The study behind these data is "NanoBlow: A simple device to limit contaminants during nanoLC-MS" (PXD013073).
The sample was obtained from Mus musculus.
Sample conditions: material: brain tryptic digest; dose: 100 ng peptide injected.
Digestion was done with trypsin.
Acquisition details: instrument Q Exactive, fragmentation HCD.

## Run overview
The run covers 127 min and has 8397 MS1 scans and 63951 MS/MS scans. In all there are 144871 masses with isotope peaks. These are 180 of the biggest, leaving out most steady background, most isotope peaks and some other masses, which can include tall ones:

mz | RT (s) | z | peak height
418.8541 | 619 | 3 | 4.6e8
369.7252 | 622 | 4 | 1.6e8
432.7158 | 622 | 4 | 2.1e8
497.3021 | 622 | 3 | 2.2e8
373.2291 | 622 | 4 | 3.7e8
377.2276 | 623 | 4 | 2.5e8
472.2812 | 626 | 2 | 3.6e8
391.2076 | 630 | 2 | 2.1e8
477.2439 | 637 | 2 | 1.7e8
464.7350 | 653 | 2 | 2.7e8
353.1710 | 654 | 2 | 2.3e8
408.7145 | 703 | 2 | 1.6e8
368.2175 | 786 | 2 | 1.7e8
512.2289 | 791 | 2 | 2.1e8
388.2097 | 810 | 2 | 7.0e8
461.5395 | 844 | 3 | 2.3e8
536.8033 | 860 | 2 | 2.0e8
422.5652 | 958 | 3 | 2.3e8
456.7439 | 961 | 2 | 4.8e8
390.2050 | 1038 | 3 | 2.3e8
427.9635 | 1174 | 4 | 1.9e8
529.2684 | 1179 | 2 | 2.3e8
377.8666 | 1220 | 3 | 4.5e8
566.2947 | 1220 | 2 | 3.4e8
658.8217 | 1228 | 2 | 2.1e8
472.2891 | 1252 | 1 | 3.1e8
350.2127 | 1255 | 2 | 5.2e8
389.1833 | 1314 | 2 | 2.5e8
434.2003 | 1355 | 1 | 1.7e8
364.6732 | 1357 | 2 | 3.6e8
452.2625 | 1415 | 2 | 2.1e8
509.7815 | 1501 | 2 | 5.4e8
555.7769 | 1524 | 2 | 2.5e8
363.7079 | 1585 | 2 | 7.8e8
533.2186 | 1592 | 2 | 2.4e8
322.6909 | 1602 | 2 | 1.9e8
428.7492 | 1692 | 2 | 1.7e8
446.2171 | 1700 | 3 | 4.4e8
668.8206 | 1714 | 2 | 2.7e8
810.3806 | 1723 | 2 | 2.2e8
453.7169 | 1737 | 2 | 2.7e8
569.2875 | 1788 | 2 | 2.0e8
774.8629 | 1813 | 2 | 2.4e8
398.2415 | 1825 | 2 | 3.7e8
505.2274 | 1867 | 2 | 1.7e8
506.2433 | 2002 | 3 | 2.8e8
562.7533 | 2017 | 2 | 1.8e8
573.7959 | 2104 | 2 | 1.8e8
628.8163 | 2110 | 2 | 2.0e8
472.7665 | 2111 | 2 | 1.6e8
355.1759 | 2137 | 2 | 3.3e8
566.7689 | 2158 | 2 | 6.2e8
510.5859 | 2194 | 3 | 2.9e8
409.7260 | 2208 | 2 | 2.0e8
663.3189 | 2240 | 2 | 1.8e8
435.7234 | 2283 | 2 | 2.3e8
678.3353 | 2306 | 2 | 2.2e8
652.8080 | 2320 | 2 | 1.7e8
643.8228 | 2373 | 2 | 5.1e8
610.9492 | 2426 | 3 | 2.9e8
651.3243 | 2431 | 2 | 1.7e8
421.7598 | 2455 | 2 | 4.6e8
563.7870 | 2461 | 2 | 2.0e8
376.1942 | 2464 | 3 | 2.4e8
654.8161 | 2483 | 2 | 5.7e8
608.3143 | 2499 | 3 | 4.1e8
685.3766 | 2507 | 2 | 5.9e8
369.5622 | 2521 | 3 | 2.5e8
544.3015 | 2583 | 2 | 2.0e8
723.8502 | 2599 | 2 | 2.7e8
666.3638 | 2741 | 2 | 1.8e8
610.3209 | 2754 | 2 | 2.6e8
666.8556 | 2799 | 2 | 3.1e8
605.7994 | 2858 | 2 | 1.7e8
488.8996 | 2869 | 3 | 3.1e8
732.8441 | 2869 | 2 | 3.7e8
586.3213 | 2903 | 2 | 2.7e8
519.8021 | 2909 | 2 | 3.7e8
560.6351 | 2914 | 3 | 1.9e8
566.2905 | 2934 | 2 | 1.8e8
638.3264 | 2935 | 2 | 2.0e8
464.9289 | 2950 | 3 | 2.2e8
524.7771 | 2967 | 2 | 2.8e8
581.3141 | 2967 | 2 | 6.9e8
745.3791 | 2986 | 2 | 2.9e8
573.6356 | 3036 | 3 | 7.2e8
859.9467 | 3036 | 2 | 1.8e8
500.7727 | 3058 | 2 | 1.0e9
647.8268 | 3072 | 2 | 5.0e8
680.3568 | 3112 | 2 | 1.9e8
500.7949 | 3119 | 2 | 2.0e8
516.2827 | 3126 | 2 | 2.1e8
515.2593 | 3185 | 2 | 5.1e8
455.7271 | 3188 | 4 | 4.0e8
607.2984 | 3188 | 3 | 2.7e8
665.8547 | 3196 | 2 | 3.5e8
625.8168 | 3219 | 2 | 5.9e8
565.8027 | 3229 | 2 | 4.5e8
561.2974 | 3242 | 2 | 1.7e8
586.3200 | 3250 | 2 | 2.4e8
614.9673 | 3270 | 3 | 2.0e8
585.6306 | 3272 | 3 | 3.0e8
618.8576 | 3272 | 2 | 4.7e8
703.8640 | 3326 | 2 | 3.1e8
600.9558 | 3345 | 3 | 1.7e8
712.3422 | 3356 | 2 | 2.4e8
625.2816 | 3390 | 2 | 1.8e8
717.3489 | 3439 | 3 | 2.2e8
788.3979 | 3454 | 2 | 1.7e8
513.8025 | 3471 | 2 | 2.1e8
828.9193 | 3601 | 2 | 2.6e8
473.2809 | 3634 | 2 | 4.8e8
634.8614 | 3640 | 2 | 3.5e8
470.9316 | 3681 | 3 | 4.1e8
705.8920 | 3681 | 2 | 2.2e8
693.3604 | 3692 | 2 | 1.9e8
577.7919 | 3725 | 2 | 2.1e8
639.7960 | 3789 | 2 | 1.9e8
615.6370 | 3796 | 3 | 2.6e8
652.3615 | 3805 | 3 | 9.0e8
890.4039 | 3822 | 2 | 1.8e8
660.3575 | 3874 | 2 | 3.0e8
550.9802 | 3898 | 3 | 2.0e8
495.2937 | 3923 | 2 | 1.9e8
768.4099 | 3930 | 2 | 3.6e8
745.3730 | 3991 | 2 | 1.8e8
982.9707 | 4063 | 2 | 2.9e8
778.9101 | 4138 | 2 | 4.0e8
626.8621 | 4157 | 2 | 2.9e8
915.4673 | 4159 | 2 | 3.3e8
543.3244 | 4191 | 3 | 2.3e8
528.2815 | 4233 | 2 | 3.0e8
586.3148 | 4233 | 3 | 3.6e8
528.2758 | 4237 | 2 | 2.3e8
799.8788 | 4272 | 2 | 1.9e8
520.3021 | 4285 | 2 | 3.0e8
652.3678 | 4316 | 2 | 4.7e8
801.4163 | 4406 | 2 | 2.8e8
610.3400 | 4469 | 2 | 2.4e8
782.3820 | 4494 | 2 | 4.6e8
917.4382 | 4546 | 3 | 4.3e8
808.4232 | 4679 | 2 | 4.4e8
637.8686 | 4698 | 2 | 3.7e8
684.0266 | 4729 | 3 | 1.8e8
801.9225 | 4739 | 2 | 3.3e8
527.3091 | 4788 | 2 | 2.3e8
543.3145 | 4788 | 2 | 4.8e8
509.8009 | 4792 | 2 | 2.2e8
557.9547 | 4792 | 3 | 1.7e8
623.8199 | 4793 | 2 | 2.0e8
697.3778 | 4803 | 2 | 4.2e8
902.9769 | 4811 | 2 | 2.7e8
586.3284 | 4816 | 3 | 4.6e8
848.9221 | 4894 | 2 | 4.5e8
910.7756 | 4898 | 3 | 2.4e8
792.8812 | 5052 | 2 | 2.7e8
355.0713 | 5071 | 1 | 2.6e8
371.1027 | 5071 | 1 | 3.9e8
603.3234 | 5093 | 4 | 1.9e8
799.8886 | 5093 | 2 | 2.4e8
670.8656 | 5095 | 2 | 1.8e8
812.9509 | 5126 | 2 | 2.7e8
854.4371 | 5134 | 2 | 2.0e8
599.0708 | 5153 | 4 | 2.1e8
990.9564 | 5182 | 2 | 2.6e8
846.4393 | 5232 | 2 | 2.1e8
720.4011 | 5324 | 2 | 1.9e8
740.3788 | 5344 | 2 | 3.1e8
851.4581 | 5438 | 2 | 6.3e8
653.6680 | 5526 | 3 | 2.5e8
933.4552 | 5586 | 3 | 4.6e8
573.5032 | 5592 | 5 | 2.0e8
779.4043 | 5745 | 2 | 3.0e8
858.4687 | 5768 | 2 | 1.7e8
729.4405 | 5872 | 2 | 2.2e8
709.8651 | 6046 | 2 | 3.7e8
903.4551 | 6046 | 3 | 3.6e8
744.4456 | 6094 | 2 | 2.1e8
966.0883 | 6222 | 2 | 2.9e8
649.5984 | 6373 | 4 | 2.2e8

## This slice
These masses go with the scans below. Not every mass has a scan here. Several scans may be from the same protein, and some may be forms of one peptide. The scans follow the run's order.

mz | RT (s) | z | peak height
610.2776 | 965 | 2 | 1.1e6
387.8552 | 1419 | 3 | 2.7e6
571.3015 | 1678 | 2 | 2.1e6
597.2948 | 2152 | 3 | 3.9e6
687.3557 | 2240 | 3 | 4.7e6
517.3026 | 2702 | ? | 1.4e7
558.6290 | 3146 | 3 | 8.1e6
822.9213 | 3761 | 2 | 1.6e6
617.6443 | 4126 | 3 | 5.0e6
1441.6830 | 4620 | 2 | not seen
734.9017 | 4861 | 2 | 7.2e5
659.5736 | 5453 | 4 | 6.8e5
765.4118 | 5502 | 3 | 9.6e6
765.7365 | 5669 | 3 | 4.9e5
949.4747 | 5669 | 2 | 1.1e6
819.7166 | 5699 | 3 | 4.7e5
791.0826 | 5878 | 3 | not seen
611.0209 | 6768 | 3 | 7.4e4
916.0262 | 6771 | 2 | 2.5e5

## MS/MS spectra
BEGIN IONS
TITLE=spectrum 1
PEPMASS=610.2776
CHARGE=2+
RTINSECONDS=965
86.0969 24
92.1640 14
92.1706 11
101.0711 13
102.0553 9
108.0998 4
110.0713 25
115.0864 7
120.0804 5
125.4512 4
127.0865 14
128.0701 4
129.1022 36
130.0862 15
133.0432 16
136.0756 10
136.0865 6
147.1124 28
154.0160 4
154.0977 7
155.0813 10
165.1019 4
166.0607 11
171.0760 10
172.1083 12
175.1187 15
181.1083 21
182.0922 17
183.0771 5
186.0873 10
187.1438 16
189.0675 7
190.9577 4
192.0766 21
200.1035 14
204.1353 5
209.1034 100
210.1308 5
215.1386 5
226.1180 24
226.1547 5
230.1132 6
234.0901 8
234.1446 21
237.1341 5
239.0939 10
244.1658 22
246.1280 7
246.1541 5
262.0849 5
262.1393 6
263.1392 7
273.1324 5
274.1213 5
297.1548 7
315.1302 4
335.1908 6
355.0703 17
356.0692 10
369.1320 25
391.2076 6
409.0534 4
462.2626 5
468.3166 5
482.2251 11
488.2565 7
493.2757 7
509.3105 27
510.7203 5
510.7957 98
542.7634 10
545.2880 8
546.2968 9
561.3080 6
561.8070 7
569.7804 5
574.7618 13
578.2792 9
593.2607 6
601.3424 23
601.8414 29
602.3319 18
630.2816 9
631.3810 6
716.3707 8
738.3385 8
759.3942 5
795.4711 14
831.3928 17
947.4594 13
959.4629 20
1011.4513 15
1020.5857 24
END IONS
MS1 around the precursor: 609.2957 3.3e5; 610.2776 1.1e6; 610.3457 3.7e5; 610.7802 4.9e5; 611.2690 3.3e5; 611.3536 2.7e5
Ion assignments: 86.0969: immonium L/I; 101.0711: immonium Q; 110.0713: immonium H; 129.1022: y1-H2O; 130.0862: y1-NH3; 133.0432: immonium C(cam); 147.1124: y1; 181.1083: a2; 209.1034: b2; 234.1446: y2; 335.1908: y3; 369.1320: b3; 482.2251: b4; 542.7634: y9-CH4SO²⁺; 574.7618: y9²⁺; 578.2792: precursor-CH4SO²⁺; 738.3385: b6; 947.4594: y8-CH4SO; 1011.4513: y8
Possible identities:
1. AHC(cam)IQQM(ox)TSK - 0.90
Apparently also in the isolation window: QAPQASKPPAPK (2+, m/z 610.35): 200.1035: b2; 244.1658: y2; 297.1548: b3; 509.3105: y5; 795.4711: y8; 1020.5857: y10

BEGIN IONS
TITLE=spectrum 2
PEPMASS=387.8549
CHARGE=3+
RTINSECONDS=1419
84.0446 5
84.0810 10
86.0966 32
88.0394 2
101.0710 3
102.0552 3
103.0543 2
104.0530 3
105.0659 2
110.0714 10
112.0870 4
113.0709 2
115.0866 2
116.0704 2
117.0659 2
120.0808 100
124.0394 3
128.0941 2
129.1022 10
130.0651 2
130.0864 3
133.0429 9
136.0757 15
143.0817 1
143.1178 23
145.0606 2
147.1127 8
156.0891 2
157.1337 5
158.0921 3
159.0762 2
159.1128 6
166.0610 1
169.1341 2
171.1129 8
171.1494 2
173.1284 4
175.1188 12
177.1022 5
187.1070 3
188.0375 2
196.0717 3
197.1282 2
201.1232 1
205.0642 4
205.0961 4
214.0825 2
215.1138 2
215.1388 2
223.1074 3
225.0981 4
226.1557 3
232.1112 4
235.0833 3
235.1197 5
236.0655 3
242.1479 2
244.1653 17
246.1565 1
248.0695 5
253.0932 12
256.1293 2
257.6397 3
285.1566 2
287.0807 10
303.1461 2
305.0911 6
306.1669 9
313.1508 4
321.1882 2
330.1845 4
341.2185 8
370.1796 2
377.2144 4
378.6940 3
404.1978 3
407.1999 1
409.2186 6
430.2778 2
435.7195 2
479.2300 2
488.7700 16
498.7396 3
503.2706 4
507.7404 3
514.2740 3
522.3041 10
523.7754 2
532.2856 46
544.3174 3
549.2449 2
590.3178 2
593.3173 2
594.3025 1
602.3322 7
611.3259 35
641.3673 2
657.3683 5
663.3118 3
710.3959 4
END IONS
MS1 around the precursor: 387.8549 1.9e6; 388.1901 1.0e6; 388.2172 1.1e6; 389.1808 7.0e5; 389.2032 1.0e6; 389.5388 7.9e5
Ion assignments: 110.0714: immonium H; 112.0870: immonium R-NH3; 120.0808: immonium F; 133.0429: immonium C(cam); 158.0921: y1-NH3; 175.1188: y1; 177.1022: a2; 205.0961: b2; 257.6397: y4²⁺; 287.0807: int GSC(cam)-H2O; 305.0911: int GSC(cam); 306.1669: y5²⁺; 377.2144: y3; 435.7195: y7²⁺; 479.2300: y8²⁺; 498.7396: y9-H2O²⁺; 507.7404: y9²⁺; 514.2740: y4; 593.3173: y5-H2O; 594.3025: y5-NH3; 611.3259: y5; 710.3959: y6
Possible identities:
1. FGSC(cam)VPHTTR - 0.99

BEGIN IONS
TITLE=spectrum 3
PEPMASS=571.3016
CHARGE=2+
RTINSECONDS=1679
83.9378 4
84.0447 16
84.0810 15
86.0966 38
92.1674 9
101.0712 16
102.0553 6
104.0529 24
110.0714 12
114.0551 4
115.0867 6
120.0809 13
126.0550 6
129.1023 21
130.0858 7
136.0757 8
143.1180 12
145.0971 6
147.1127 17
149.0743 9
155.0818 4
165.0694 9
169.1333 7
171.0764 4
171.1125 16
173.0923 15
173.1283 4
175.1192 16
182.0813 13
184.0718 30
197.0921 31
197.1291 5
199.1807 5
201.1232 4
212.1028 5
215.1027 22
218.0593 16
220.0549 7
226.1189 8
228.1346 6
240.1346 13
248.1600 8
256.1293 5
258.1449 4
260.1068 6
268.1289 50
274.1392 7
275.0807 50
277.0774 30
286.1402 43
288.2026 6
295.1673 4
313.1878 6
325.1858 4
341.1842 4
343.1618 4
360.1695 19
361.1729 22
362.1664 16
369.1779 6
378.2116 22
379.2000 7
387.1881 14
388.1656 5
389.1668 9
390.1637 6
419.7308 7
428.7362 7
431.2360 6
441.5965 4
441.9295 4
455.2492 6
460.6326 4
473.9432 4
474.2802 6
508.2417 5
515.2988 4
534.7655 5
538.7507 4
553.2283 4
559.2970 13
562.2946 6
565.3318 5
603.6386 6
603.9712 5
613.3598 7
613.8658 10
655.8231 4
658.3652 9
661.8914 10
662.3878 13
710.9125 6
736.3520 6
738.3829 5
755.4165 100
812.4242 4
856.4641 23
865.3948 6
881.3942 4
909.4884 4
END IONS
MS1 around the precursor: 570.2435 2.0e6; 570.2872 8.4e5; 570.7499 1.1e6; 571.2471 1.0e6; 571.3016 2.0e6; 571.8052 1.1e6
Ion assignments: 84.0447: immonium Q-NH3; 101.0712: immonium Q; 114.0551: b1; 175.1192: y1; 197.0921: b2-H2O; 215.1027: b2; 256.1293: int TAT-H2O; 258.1449: a3; 268.1289: b3-H2O; 274.1392: int TAT; 286.1402: b3; 325.1858: int PVQ; 369.1779: b4-H2O; 378.2116: y6²⁺; 387.1881: b4; 419.7308: y7-H2O²⁺; 428.7362: y7²⁺; 431.2360: y3; 455.2492: y8-H2O²⁺; 559.2970: y4; 562.2946: precursor-H2O²⁺; 658.3652: y5; 738.3829: y6-NH3; 755.4165: y6; 856.4641: y7; 909.4884: y8-H2O
Possible identities:
1. (ac)-ATATPVQQQR - 0.99

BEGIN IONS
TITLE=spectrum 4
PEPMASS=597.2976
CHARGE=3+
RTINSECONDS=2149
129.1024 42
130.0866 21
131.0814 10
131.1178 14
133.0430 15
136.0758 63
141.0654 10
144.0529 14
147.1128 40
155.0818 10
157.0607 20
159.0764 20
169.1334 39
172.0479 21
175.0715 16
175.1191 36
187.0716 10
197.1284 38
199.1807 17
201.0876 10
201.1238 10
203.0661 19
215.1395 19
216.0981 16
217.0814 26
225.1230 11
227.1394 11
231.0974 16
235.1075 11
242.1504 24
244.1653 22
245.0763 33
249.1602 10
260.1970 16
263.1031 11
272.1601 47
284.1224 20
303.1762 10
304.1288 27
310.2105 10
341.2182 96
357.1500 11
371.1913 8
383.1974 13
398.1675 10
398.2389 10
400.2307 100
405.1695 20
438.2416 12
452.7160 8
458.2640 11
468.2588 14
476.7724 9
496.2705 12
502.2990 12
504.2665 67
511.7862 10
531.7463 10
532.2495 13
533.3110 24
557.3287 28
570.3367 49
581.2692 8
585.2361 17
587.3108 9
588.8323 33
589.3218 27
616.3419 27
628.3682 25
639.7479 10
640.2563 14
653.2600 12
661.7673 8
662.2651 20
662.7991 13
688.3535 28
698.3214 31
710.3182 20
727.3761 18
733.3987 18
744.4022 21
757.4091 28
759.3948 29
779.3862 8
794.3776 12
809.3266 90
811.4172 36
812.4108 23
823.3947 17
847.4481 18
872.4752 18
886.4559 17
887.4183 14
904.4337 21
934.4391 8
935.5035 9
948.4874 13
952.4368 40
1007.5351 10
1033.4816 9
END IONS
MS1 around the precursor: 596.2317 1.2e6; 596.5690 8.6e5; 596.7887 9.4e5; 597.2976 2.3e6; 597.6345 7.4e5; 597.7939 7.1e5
Ion assignments: 129.1024: y1-H2O; 130.0866: y1-NH3; 133.0430: immonium C(cam); 147.1128: y1; 260.1970: y2; 452.7160: y7²⁺; 458.2640: b4; 502.2990: y4; 557.3287: b5; 616.3419: y5; 628.3682: b6; 727.3761: y6-NH3; 744.4022: y6; 757.4091: b7; 886.4559: b8; 904.4337: y7; 1033.4816: y8
Possible identities:
1. KLTDVAEEC(cam)QNNQLK - 0.90

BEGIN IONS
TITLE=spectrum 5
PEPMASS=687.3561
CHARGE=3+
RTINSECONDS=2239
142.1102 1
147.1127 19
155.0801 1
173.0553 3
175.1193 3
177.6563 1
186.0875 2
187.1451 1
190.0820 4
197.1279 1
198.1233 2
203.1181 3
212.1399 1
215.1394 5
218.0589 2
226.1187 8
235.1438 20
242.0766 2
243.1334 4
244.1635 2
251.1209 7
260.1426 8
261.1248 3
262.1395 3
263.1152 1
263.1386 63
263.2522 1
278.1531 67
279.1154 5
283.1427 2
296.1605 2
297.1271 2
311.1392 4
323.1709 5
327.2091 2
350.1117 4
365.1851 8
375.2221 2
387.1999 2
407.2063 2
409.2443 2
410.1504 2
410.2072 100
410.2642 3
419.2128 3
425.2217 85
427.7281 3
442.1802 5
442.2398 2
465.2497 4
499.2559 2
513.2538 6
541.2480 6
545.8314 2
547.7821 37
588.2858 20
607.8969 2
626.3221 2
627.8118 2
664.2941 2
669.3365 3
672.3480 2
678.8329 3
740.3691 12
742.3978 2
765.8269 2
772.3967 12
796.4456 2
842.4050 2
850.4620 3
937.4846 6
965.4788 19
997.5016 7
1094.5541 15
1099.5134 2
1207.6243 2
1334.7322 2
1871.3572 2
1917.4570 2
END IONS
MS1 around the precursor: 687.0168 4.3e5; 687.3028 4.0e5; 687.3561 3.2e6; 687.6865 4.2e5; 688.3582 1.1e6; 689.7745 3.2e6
Ion assignments: none made
Possible identities: not identified

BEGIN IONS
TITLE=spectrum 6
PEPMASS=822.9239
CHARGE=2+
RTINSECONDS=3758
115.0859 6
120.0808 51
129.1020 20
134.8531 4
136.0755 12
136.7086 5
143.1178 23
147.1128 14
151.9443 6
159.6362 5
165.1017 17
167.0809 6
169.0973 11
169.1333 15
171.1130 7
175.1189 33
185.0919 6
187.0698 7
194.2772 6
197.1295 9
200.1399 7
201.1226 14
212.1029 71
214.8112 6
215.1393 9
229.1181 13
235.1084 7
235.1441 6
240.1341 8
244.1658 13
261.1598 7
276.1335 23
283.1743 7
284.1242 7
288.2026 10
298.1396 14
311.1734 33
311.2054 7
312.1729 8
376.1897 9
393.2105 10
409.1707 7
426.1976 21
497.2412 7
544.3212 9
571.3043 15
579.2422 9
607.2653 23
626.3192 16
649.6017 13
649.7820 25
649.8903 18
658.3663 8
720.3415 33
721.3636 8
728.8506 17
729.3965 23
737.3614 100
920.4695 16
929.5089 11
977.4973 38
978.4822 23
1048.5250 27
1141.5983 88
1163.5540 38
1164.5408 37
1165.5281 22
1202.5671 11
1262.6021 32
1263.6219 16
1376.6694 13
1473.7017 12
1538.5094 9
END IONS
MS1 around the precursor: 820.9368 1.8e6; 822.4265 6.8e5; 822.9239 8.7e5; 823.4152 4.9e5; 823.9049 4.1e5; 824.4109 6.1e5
Ion assignments: 120.0808: immonium F; 175.1189: y1; 201.1226: a2; 229.1181: b2; 376.1897: b3; 544.3212: y4; 571.3043: y10²⁺; 626.3192: y11-H2O²⁺; 658.3663: y5; 729.3965: y6; 929.5089: y8; 1141.5983: y10
Possible identities:
1. LDFQPDTVANIQQR - 0.98
Apparently also in the isolation window: AVPNVDAGSIISDTER (2+, m/z 822.42): 171.1130: b2; 607.2653: y5; 920.4695: y8; 977.4973: y9; 1048.5250: y10; 1163.5540: y11; 1376.6694: y13

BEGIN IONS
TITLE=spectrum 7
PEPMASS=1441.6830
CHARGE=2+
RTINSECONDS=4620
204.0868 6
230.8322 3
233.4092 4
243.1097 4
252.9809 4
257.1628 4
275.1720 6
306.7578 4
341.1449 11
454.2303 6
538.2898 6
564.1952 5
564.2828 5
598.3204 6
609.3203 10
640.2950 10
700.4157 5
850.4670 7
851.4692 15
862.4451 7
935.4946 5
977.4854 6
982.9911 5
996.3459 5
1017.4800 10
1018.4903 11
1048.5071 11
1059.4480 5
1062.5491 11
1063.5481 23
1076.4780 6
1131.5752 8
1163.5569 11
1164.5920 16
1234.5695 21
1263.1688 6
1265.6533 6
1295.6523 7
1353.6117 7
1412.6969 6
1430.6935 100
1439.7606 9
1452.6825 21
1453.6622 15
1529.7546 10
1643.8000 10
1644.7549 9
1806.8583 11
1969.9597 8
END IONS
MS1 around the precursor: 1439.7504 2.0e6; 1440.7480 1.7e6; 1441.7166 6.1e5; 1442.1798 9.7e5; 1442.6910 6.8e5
Ion assignments: 243.1097: int NQ; 257.1628: y2-H2O; 275.1720: y2; 454.2303: int PVADA; 598.3204: b5; 862.4451: y7; 977.4854: y8; 1048.5071: y9; 1059.4480: b9-NH3; 1076.4780: b9; 1163.5569: y10; 1234.5695: y11; 1353.6117: b11; 1412.6969: y13-H2O; 1430.6935: y13; 1452.6825: b12; 1529.7546: y14; 1643.8000: y15; 1806.8583: y16; 1969.9597: y17
Possible identities:
1. LLNQEEGEYYNVPVADADNC(cam)SLLQK - 0.99

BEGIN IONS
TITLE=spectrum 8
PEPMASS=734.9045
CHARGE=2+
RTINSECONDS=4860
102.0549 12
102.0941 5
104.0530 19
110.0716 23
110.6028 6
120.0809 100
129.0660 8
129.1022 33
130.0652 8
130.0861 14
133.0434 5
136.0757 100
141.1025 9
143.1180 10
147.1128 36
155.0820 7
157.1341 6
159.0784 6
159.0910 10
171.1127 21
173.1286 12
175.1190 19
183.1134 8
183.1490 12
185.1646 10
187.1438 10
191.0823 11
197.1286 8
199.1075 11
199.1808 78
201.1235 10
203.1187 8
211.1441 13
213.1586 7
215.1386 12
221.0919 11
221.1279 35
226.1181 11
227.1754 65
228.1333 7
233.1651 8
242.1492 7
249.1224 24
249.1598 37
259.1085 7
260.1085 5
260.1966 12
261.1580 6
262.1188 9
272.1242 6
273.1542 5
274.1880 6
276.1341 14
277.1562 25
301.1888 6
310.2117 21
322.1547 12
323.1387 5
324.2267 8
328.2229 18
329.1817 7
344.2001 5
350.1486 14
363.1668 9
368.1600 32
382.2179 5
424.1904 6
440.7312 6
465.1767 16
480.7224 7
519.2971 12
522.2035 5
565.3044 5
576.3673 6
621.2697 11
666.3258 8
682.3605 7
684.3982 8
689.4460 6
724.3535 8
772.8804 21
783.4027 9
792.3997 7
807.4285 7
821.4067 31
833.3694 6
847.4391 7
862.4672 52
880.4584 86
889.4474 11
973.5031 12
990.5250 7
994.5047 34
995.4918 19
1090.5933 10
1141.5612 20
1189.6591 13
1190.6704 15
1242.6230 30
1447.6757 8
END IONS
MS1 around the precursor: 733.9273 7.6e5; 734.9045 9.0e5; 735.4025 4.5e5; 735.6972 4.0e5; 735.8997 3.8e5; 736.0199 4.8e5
Ion assignments: 120.0809: immonium F; 129.1022: y1-H2O; 130.0861: y1-NH3; 133.0434: immonium C(cam); 136.0757: immonium Y; 147.1128: y1; 199.1808: a2; 227.1754: b2; 260.1966: y2; 310.2117: b3-H2O; 328.2229: b3; 363.1668: int TFN; 440.7312: y7²⁺; 519.2971: y4; 522.2035: int PTYC(cam); 621.2697: int PTYC(cam)V; 682.3605: y5; 783.4027: y6; 880.4584: y7; 994.5047: y8; 1141.5612: y9; 1242.6230: y10
Possible identities:
1. LLTFNPTYC(cam)VLK - 0.99

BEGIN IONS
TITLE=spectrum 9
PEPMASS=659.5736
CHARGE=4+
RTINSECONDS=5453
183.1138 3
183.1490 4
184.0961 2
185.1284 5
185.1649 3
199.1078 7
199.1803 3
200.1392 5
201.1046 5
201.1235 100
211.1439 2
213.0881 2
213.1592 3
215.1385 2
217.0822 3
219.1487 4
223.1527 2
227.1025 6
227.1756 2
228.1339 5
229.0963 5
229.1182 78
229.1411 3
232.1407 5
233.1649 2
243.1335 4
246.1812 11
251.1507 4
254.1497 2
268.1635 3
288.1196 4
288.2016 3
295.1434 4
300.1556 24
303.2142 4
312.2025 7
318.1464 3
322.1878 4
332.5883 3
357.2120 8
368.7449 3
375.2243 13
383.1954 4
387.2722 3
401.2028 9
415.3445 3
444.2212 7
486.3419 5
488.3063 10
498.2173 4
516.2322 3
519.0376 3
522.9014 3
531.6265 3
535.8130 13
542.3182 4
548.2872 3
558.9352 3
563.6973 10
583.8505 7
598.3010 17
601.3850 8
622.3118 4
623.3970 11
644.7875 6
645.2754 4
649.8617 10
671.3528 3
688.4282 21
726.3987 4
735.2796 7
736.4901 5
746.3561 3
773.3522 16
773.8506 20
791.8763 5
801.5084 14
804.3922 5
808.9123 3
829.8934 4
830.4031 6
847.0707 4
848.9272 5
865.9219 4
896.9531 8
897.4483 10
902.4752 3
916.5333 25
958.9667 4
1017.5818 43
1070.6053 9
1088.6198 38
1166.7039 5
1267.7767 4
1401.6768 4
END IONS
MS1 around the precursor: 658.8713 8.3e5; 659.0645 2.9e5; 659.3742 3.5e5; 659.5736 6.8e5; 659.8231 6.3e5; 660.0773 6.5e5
Ion assignments: 199.1078: a2; 227.1025: b2; 288.2016: y2; 312.2025: y5²⁺; 368.7449: y6²⁺; 387.2722: y3; 486.3419: y4; 563.6973: b9²⁺; 583.8505: y10²⁺; 623.3970: y5; 735.2796: b12²⁺; 736.4901: y6; 1166.7039: y10
Possible identities:
1. PEC(cam)WDGEHDIETPYGLLHVVIR - 0.90
Apparently also in the isolation window: DLATDLSLIEVK (2+, m/z 658.87): 229.1182: b2; 246.1812: y2; 300.1556: b3; 375.2243: y3; 401.2028: b4; 488.3063: y4; 516.2322: b5; 688.4282: y6; 801.5084: y7; 916.5333: y8; 1017.5818: y9; 1088.6198: y10

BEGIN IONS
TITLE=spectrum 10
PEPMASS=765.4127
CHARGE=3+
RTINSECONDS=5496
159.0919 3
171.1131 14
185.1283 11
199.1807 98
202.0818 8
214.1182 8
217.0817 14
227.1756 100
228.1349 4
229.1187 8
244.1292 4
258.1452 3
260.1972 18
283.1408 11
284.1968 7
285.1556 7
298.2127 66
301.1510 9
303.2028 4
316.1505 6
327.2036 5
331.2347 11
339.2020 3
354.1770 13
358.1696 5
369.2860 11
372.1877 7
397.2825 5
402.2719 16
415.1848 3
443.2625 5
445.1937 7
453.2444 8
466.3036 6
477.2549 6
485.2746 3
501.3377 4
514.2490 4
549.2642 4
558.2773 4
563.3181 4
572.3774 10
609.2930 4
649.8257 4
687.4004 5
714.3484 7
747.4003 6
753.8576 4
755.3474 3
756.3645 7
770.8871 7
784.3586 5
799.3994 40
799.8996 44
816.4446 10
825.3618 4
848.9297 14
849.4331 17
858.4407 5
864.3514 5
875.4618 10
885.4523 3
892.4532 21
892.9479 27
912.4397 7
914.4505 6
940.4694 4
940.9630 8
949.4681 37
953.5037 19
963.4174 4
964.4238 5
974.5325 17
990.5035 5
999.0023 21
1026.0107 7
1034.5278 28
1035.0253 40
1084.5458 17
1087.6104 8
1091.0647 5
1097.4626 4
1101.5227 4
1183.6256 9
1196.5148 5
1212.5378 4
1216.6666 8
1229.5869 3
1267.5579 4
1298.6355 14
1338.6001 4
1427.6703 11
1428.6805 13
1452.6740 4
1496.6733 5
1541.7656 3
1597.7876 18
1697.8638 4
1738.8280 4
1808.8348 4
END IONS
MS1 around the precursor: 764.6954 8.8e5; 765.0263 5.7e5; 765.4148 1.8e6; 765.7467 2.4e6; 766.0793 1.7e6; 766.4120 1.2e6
Ion assignments: 171.1131: int AV; 185.1283: int LA; 199.1807: a2; 202.0818: int NS; 214.1182: int VN; 227.1756: b2; 244.1292: int SVG; 260.1972: y2; 283.1408: int VNS-H2O; 284.1968: int LAV; 285.1556: int AVN; 298.2127: b3; 301.1510: int VNS; 331.2347: y3; 358.1696: int NSVG; 369.2860: a4; 372.1877: int AVNS; 397.2825: b4; 402.2719: y4; 415.1848: int GLED; 477.2549: y9²⁺; 501.3377: y5; 572.3774: y6; 649.8257: y12²⁺; 687.4004: y7; 714.3484: y13²⁺; 770.8871: y14²⁺; 799.3994: y15²⁺; 799.8996: y15²⁺+i; 816.4446: y8; 848.9297: y16²⁺; 849.4331: y16²⁺+i; 892.4532: y17²⁺; 892.9479: y17²⁺+i; 940.4694: y18-H2O²⁺; 940.9630: y18-NH3²⁺; 949.4681: y18²⁺; 953.5037: y9; 990.5035: y19-NH3²⁺; 999.0023: y19²⁺; 1026.0107: y20-NH3²⁺; 1034.5278: y20²⁺; 1035.0253: y20²⁺+i; 1084.5458: y10; 1091.0647: y21²⁺; 1183.6256: y11; 1298.6355: y12; 1427.6703: y13; 1428.6805: y13+i; 1597.7876: y15
Possible identities:
1. ILAVNSVGLEDVMHEDAVAALK - 0.99
Apparently also in the isolation window: WGEAGAEYVVESTGVFTTMEK (3+, m/z 764.36): 609.2930: y5; 756.3645: y6; 864.3514: b8; 963.4174: b9

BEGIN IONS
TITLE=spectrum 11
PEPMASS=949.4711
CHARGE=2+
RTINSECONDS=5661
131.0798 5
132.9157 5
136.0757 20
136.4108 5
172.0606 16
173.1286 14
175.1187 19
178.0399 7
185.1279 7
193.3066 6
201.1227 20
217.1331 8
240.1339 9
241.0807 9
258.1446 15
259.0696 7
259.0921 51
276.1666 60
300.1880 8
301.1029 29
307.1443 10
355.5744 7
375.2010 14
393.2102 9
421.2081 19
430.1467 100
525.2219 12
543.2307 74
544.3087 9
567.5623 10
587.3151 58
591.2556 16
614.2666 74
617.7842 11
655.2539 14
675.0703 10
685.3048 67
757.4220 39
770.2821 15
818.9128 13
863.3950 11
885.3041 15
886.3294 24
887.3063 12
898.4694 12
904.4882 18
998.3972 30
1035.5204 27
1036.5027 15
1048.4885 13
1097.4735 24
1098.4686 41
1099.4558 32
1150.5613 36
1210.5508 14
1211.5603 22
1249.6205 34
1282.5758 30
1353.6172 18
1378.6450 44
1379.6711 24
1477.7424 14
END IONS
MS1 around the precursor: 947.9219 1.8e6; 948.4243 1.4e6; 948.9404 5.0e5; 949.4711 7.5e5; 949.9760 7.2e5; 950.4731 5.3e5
Ion assignments: 136.0757: immonium Y; 175.1187: y1; 240.1339: b3-H2O; 258.1446: b3; 276.1666: y2; 393.2102: a4; 421.2081: b4; 587.3151: y5; 757.4220: y7; 904.4882: y8; 1035.5204: y9; 1150.5613: y10; 1249.6205: y11; 1477.7424: y13
Possible identities:
1. VGTYVEVDMFGLPVDTR - 0.99

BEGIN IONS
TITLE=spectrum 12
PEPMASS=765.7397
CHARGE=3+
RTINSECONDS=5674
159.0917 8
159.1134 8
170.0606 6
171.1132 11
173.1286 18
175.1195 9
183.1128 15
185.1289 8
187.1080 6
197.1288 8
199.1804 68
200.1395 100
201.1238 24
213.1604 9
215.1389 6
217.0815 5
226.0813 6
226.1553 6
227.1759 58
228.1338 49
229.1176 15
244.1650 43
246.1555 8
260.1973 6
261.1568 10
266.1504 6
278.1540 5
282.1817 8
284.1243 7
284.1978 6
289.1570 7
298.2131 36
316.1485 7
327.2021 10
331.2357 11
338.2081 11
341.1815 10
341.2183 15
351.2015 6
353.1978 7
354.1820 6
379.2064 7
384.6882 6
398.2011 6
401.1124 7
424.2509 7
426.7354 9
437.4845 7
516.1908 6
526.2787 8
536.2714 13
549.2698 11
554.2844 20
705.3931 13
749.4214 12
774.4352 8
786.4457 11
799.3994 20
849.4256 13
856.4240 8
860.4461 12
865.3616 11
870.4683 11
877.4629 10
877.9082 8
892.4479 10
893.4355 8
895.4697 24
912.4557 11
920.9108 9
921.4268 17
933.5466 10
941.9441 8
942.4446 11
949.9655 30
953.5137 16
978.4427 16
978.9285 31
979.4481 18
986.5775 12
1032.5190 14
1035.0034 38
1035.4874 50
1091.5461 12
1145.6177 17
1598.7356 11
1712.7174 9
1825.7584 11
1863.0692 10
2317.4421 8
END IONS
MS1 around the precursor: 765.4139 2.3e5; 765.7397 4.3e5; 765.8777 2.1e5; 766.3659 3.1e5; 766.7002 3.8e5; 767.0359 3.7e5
Against scan 10, the neutral mass is about 0.98 Da heavier. Shared peaks include that scan's b2, b3, y2, y3, y9, y15²⁺ and y17²⁺. Moved by the same mass, divided by the ion's charge: scan 10's y18²⁺ to 949.9655, y20²⁺ to 1035.0034, y21²⁺ to 1091.5461.
Ion assignments: 199.1804: a2; 227.1759: b2; 260.1973: y2; 284.1978: int LAV; 298.2131: b3; 331.2357: y3; 799.3994: y15²⁺; 892.4479: y17²⁺; 949.9655: y18²⁺; 953.5137: y9; 1035.0034: y20²⁺; 1091.5461: y21²⁺
Possible identities:
1. ILAVN(deam)SVGLEDVMHEDAVAALK - 0.85

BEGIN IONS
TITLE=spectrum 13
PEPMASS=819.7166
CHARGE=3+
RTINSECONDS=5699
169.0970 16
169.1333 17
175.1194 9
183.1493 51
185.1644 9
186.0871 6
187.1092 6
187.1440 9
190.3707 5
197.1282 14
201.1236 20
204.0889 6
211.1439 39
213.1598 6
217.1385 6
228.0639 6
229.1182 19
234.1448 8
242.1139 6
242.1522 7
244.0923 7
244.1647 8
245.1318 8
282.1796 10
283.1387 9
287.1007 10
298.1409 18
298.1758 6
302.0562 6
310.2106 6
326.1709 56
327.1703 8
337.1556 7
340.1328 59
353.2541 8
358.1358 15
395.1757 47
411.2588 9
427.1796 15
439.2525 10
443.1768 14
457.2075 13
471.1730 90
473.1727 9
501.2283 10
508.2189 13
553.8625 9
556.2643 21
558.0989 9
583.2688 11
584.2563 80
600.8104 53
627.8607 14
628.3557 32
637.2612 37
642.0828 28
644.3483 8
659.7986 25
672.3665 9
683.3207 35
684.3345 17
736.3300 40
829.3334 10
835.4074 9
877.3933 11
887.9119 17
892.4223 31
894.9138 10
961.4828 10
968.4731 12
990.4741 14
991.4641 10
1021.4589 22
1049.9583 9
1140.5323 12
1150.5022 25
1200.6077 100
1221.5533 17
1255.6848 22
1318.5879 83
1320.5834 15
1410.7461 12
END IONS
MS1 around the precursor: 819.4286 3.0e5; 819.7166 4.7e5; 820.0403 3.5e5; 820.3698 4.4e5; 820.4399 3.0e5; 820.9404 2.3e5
Ion assignments: 234.1448: y2; 283.1387: int NAP; 287.1007: int GDN; 298.1409: int PAE; 340.1328: b3; 358.1358: int GDNA; 427.1796: int PAEE; 443.1768: a4; 471.1730: b4; 508.2189: y4; 556.2643: a5; 583.2688: int PAEEGV; 584.2563: b5; 637.2612: y5; 659.7986: y12²⁺; 683.3207: b6; 736.3300: y6; 835.4074: y7; 887.9119: y17²⁺; 892.4223: y8; 1021.4589: y9; 1150.5022: y10; 1221.5533: y11; 1318.5879: y12
Possible identities:
1. C(pyrocam)PVMLVVGDNAPAEEGVVEC(cam)NSK - 0.70

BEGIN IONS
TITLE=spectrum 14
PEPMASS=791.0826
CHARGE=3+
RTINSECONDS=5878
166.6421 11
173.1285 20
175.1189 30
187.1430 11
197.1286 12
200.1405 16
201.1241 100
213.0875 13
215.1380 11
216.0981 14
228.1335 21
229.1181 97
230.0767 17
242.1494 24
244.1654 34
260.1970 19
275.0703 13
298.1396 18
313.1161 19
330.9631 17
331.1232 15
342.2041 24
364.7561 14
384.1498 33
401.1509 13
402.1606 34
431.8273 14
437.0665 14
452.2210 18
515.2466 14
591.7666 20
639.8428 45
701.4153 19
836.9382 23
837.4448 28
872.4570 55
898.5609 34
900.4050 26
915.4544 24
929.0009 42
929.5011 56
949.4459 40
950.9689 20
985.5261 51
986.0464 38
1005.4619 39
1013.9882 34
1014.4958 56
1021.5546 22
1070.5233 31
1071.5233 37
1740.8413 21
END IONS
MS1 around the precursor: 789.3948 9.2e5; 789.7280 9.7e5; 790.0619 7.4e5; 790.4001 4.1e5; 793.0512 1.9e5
Ion assignments: 187.1430: y3²⁺; 216.0981: int GGT; 230.0767: b3; 260.1970: y2; 313.1161: b4-H2O; 331.1232: b4; 384.1498: b5-H2O; 402.1606: b5; 515.2466: b6; 836.9382: y15²⁺; 837.4448: y15²⁺+i; 872.4570: y16²⁺; 898.5609: y8; 929.0009: y17²⁺; 929.5011: y17²⁺+i; 949.4459: b19²⁺; 985.5261: y18²⁺
Possible identities:
1. DGGTALLAASQYGHMPVVETLLK - 0.90

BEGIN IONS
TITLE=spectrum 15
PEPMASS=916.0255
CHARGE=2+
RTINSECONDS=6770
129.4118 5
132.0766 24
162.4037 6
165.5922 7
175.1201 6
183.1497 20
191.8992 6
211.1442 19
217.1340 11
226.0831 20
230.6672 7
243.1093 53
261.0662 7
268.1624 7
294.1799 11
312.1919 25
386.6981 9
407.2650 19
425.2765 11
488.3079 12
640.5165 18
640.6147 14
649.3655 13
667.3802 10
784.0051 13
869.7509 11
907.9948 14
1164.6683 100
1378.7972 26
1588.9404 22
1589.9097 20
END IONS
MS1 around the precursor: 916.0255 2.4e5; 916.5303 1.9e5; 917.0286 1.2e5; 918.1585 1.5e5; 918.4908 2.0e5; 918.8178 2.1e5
Ion assignments: 183.1497: int PL-CO; 211.1442: int PL; 226.0831: b2-NH3; 243.1093: b2; 294.1799: int PLT-H2O; 312.1919: int PLT; 425.2765: int PLTL; 488.3079: y4; 649.3655: b6-H2O; 667.3802: b6; 1164.6683: y10; 1378.7972: y12; 1588.9404: y14
Possible identities:
1. NQPLTLPAVFVYIEVK - 0.90

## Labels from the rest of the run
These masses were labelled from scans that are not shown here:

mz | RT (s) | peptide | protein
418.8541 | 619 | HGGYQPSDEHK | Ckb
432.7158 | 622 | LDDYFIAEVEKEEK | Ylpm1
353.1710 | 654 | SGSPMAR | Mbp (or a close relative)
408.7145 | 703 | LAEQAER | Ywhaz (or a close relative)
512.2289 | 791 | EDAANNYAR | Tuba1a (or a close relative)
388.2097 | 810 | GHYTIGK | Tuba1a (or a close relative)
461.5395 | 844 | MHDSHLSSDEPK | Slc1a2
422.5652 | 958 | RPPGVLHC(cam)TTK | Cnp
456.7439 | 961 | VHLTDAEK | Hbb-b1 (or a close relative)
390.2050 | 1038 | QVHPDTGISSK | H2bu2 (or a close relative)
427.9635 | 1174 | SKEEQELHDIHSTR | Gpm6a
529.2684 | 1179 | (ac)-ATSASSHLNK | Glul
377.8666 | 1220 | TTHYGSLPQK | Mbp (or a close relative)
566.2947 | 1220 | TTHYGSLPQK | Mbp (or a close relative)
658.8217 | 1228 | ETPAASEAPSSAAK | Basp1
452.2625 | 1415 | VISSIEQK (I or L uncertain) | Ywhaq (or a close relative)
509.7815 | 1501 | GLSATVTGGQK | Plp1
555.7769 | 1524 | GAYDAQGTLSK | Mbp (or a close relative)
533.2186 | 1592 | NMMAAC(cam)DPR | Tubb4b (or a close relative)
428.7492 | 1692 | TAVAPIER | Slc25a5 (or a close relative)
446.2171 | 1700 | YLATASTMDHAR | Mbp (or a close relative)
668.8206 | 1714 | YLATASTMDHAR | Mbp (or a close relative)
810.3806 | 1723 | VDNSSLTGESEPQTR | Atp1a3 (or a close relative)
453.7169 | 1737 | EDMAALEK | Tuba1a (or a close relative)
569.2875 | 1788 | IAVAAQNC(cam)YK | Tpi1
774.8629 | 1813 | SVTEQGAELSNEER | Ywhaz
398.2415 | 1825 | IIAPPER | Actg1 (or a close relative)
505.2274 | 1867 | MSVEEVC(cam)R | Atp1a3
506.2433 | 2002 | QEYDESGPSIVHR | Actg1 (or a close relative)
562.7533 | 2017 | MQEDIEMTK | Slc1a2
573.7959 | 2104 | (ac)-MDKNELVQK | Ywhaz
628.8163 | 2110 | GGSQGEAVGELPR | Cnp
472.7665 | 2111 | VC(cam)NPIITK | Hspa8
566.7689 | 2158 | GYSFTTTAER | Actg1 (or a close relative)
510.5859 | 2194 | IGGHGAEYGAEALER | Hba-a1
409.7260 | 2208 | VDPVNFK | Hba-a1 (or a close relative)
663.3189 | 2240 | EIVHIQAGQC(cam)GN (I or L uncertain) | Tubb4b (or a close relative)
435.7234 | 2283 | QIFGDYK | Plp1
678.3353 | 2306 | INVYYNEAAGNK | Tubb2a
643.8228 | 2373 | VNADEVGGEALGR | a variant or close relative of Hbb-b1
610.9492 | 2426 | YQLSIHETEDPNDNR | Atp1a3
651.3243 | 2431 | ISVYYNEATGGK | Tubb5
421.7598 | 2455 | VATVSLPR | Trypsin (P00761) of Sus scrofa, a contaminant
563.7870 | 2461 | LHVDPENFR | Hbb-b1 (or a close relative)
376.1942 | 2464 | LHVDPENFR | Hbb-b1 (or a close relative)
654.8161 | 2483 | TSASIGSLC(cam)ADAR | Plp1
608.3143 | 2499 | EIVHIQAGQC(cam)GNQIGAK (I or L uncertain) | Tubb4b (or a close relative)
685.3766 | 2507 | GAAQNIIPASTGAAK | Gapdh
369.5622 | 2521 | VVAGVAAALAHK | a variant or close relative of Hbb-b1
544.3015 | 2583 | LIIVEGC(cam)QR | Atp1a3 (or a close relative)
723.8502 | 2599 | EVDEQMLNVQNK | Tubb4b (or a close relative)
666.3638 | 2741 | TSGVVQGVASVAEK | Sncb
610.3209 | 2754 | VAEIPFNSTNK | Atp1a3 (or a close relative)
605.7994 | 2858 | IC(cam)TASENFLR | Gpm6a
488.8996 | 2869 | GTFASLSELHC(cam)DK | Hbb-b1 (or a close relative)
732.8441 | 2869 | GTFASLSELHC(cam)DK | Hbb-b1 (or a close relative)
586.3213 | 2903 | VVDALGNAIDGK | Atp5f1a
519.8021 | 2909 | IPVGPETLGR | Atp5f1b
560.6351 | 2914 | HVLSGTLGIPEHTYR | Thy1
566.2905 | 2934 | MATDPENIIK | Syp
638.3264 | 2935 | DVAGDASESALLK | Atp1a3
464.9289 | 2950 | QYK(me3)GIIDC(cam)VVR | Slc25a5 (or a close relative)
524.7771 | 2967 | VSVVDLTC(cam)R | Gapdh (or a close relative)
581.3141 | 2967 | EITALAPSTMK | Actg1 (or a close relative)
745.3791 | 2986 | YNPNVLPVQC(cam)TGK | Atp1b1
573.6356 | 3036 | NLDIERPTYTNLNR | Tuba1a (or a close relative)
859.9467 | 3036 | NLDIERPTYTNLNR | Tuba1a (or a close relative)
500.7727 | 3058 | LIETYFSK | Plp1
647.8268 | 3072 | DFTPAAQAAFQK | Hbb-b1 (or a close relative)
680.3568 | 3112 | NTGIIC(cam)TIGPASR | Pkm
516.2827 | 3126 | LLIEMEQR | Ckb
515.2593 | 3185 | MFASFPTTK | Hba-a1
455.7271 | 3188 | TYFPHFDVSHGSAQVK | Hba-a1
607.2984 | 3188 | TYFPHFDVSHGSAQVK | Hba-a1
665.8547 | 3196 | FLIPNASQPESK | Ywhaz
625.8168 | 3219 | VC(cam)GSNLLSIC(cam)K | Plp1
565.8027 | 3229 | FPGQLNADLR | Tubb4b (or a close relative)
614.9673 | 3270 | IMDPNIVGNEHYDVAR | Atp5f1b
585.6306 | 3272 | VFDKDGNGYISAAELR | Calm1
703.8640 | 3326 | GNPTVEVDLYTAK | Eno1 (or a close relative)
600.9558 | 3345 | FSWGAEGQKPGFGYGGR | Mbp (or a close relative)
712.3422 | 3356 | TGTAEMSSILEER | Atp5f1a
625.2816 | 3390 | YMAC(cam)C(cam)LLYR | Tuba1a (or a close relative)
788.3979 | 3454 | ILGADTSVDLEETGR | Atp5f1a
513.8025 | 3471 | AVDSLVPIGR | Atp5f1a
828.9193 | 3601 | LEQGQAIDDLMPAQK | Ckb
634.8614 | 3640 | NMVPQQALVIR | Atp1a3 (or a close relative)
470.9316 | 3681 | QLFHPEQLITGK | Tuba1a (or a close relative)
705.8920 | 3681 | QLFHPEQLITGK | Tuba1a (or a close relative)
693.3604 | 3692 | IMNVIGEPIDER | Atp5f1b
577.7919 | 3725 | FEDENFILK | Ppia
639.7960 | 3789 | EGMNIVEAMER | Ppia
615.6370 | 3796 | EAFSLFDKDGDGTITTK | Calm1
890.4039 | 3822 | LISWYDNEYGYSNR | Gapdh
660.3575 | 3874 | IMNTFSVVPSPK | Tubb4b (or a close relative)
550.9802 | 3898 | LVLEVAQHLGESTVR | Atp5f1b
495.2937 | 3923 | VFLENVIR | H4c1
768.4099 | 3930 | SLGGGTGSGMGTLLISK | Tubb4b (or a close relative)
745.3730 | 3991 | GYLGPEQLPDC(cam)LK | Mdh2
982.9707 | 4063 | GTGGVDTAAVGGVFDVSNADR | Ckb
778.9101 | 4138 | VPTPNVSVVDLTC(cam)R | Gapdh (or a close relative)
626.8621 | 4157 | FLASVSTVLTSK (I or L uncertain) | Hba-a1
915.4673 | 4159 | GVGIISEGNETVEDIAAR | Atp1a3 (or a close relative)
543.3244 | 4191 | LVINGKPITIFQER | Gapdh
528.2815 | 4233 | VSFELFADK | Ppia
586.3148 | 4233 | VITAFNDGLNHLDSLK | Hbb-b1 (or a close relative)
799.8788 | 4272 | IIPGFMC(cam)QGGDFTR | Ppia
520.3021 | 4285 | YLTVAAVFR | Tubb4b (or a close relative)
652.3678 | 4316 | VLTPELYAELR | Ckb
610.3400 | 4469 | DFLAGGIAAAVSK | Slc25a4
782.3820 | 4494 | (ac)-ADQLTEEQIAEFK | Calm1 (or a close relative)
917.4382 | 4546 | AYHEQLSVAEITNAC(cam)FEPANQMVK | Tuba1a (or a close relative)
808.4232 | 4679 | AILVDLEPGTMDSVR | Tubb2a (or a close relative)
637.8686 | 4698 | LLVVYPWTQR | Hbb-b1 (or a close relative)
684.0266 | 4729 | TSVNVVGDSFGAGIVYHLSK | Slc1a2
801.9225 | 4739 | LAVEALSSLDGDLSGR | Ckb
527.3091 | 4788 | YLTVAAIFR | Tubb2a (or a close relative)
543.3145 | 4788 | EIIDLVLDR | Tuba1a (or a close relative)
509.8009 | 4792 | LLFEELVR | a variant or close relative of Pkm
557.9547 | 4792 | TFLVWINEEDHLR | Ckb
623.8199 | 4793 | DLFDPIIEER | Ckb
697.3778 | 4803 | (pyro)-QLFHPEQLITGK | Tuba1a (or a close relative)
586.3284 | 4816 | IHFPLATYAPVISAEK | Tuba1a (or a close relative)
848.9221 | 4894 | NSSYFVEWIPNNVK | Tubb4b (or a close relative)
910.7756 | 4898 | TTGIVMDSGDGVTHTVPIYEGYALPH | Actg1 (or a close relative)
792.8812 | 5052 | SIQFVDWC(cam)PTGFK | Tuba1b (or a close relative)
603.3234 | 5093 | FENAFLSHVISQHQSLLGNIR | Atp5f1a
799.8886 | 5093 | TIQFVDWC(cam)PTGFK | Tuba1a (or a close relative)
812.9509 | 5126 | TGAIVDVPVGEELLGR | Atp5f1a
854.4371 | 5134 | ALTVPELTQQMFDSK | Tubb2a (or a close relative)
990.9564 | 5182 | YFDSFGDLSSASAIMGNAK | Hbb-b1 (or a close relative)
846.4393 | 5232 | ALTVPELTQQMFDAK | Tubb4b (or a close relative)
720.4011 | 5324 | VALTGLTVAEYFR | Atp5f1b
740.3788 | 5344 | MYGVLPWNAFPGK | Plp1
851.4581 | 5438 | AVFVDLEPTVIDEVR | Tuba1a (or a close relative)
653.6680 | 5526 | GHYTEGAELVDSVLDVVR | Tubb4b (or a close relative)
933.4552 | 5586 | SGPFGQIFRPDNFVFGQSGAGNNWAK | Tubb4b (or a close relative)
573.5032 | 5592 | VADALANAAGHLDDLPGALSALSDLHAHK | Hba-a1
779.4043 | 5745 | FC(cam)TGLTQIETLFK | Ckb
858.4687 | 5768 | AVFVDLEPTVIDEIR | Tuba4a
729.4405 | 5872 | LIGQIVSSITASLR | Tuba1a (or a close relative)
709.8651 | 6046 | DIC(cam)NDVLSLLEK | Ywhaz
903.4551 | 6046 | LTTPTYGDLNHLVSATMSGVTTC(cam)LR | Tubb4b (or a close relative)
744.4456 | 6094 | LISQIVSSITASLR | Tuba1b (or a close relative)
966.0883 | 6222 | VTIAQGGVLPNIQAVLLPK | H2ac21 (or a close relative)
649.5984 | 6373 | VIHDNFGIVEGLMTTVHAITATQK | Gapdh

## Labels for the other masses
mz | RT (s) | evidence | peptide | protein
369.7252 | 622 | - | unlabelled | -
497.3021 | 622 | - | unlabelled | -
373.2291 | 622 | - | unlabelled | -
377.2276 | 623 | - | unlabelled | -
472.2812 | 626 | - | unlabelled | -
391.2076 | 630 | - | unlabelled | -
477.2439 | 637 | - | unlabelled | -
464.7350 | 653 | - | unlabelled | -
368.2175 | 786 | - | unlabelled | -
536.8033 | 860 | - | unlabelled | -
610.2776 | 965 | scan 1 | AHC(cam)IQQM(ox)TSK | Septin5
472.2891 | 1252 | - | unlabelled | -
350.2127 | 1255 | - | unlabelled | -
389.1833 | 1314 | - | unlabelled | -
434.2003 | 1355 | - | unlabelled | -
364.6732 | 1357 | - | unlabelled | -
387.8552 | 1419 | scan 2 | FGSC(cam)VPHTTR | Dlg4 (or a close relative)
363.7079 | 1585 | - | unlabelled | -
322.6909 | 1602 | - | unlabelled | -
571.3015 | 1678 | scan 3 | (ac)-ATATPVQQQR | Lmnb1
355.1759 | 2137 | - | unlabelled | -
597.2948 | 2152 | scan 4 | KLTDVAEEC(cam)QNNQLK | Plcb1
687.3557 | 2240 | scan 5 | unlabelled | -
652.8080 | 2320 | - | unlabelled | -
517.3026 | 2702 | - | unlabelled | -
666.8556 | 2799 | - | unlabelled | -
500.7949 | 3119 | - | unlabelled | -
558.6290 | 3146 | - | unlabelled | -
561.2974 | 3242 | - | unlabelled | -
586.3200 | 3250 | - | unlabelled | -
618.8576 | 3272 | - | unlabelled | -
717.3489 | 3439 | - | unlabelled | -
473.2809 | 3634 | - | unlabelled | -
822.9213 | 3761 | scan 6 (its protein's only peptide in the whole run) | LDFQPDTVANIQQR | Kiaa1549 (rests on one peptide)
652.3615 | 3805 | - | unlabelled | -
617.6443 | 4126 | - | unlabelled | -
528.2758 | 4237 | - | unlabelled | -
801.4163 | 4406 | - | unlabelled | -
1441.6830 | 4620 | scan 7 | LLNQEEGEYYNVPVADADNC(cam)SLLQK | Prkcg
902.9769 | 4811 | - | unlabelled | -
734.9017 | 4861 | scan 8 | LLTFNPTYC(cam)VLK | Ube4a
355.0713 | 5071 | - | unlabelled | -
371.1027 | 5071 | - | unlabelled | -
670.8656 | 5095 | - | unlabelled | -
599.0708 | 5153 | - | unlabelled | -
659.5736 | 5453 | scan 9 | PEC(cam)WDGEHDIETPYGLLHVVIR | Ndrg4
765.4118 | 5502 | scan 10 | ILAVNSVGLEDVMHEDAVAALK | Dlg4
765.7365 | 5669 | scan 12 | ILAVN(deam)SVGLEDVMHEDAVAALK | Dlg4
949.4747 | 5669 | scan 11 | VGTYVEVDMFGLPVDTR | Plcb1
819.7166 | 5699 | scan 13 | C(pyrocam)PVMLVVGDNAPAEEGVVEC(cam)NSK (uncertain) | Ndrg4, if the peptide is right
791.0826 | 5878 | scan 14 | DGGTALLAASQYGHMPVVETLLK | Ankrd29
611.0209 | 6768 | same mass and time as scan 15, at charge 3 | NQPLTLPAVFVYIEVK | Plcb1
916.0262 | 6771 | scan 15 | NQPLTLPAVFVYIEVK | Plcb1

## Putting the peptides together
- Scans 2, 10 and 12: 2 peptides of Disks large homolog 4 (Dlg4, Q62108). These scans cover residues 212-233 and 559-568 of its 724 residues. 1 of the peptides could also come from a close relative.
- Scans 4, 11 and 15: 3 peptides of 1-phosphatidylinositol 4,5-bisphosphate phosphodiesterase beta-1 (Plcb1, Q9Z1B3). These scans cover residues 693-709, 781-796 and 1041-1055 of its 1216 residues.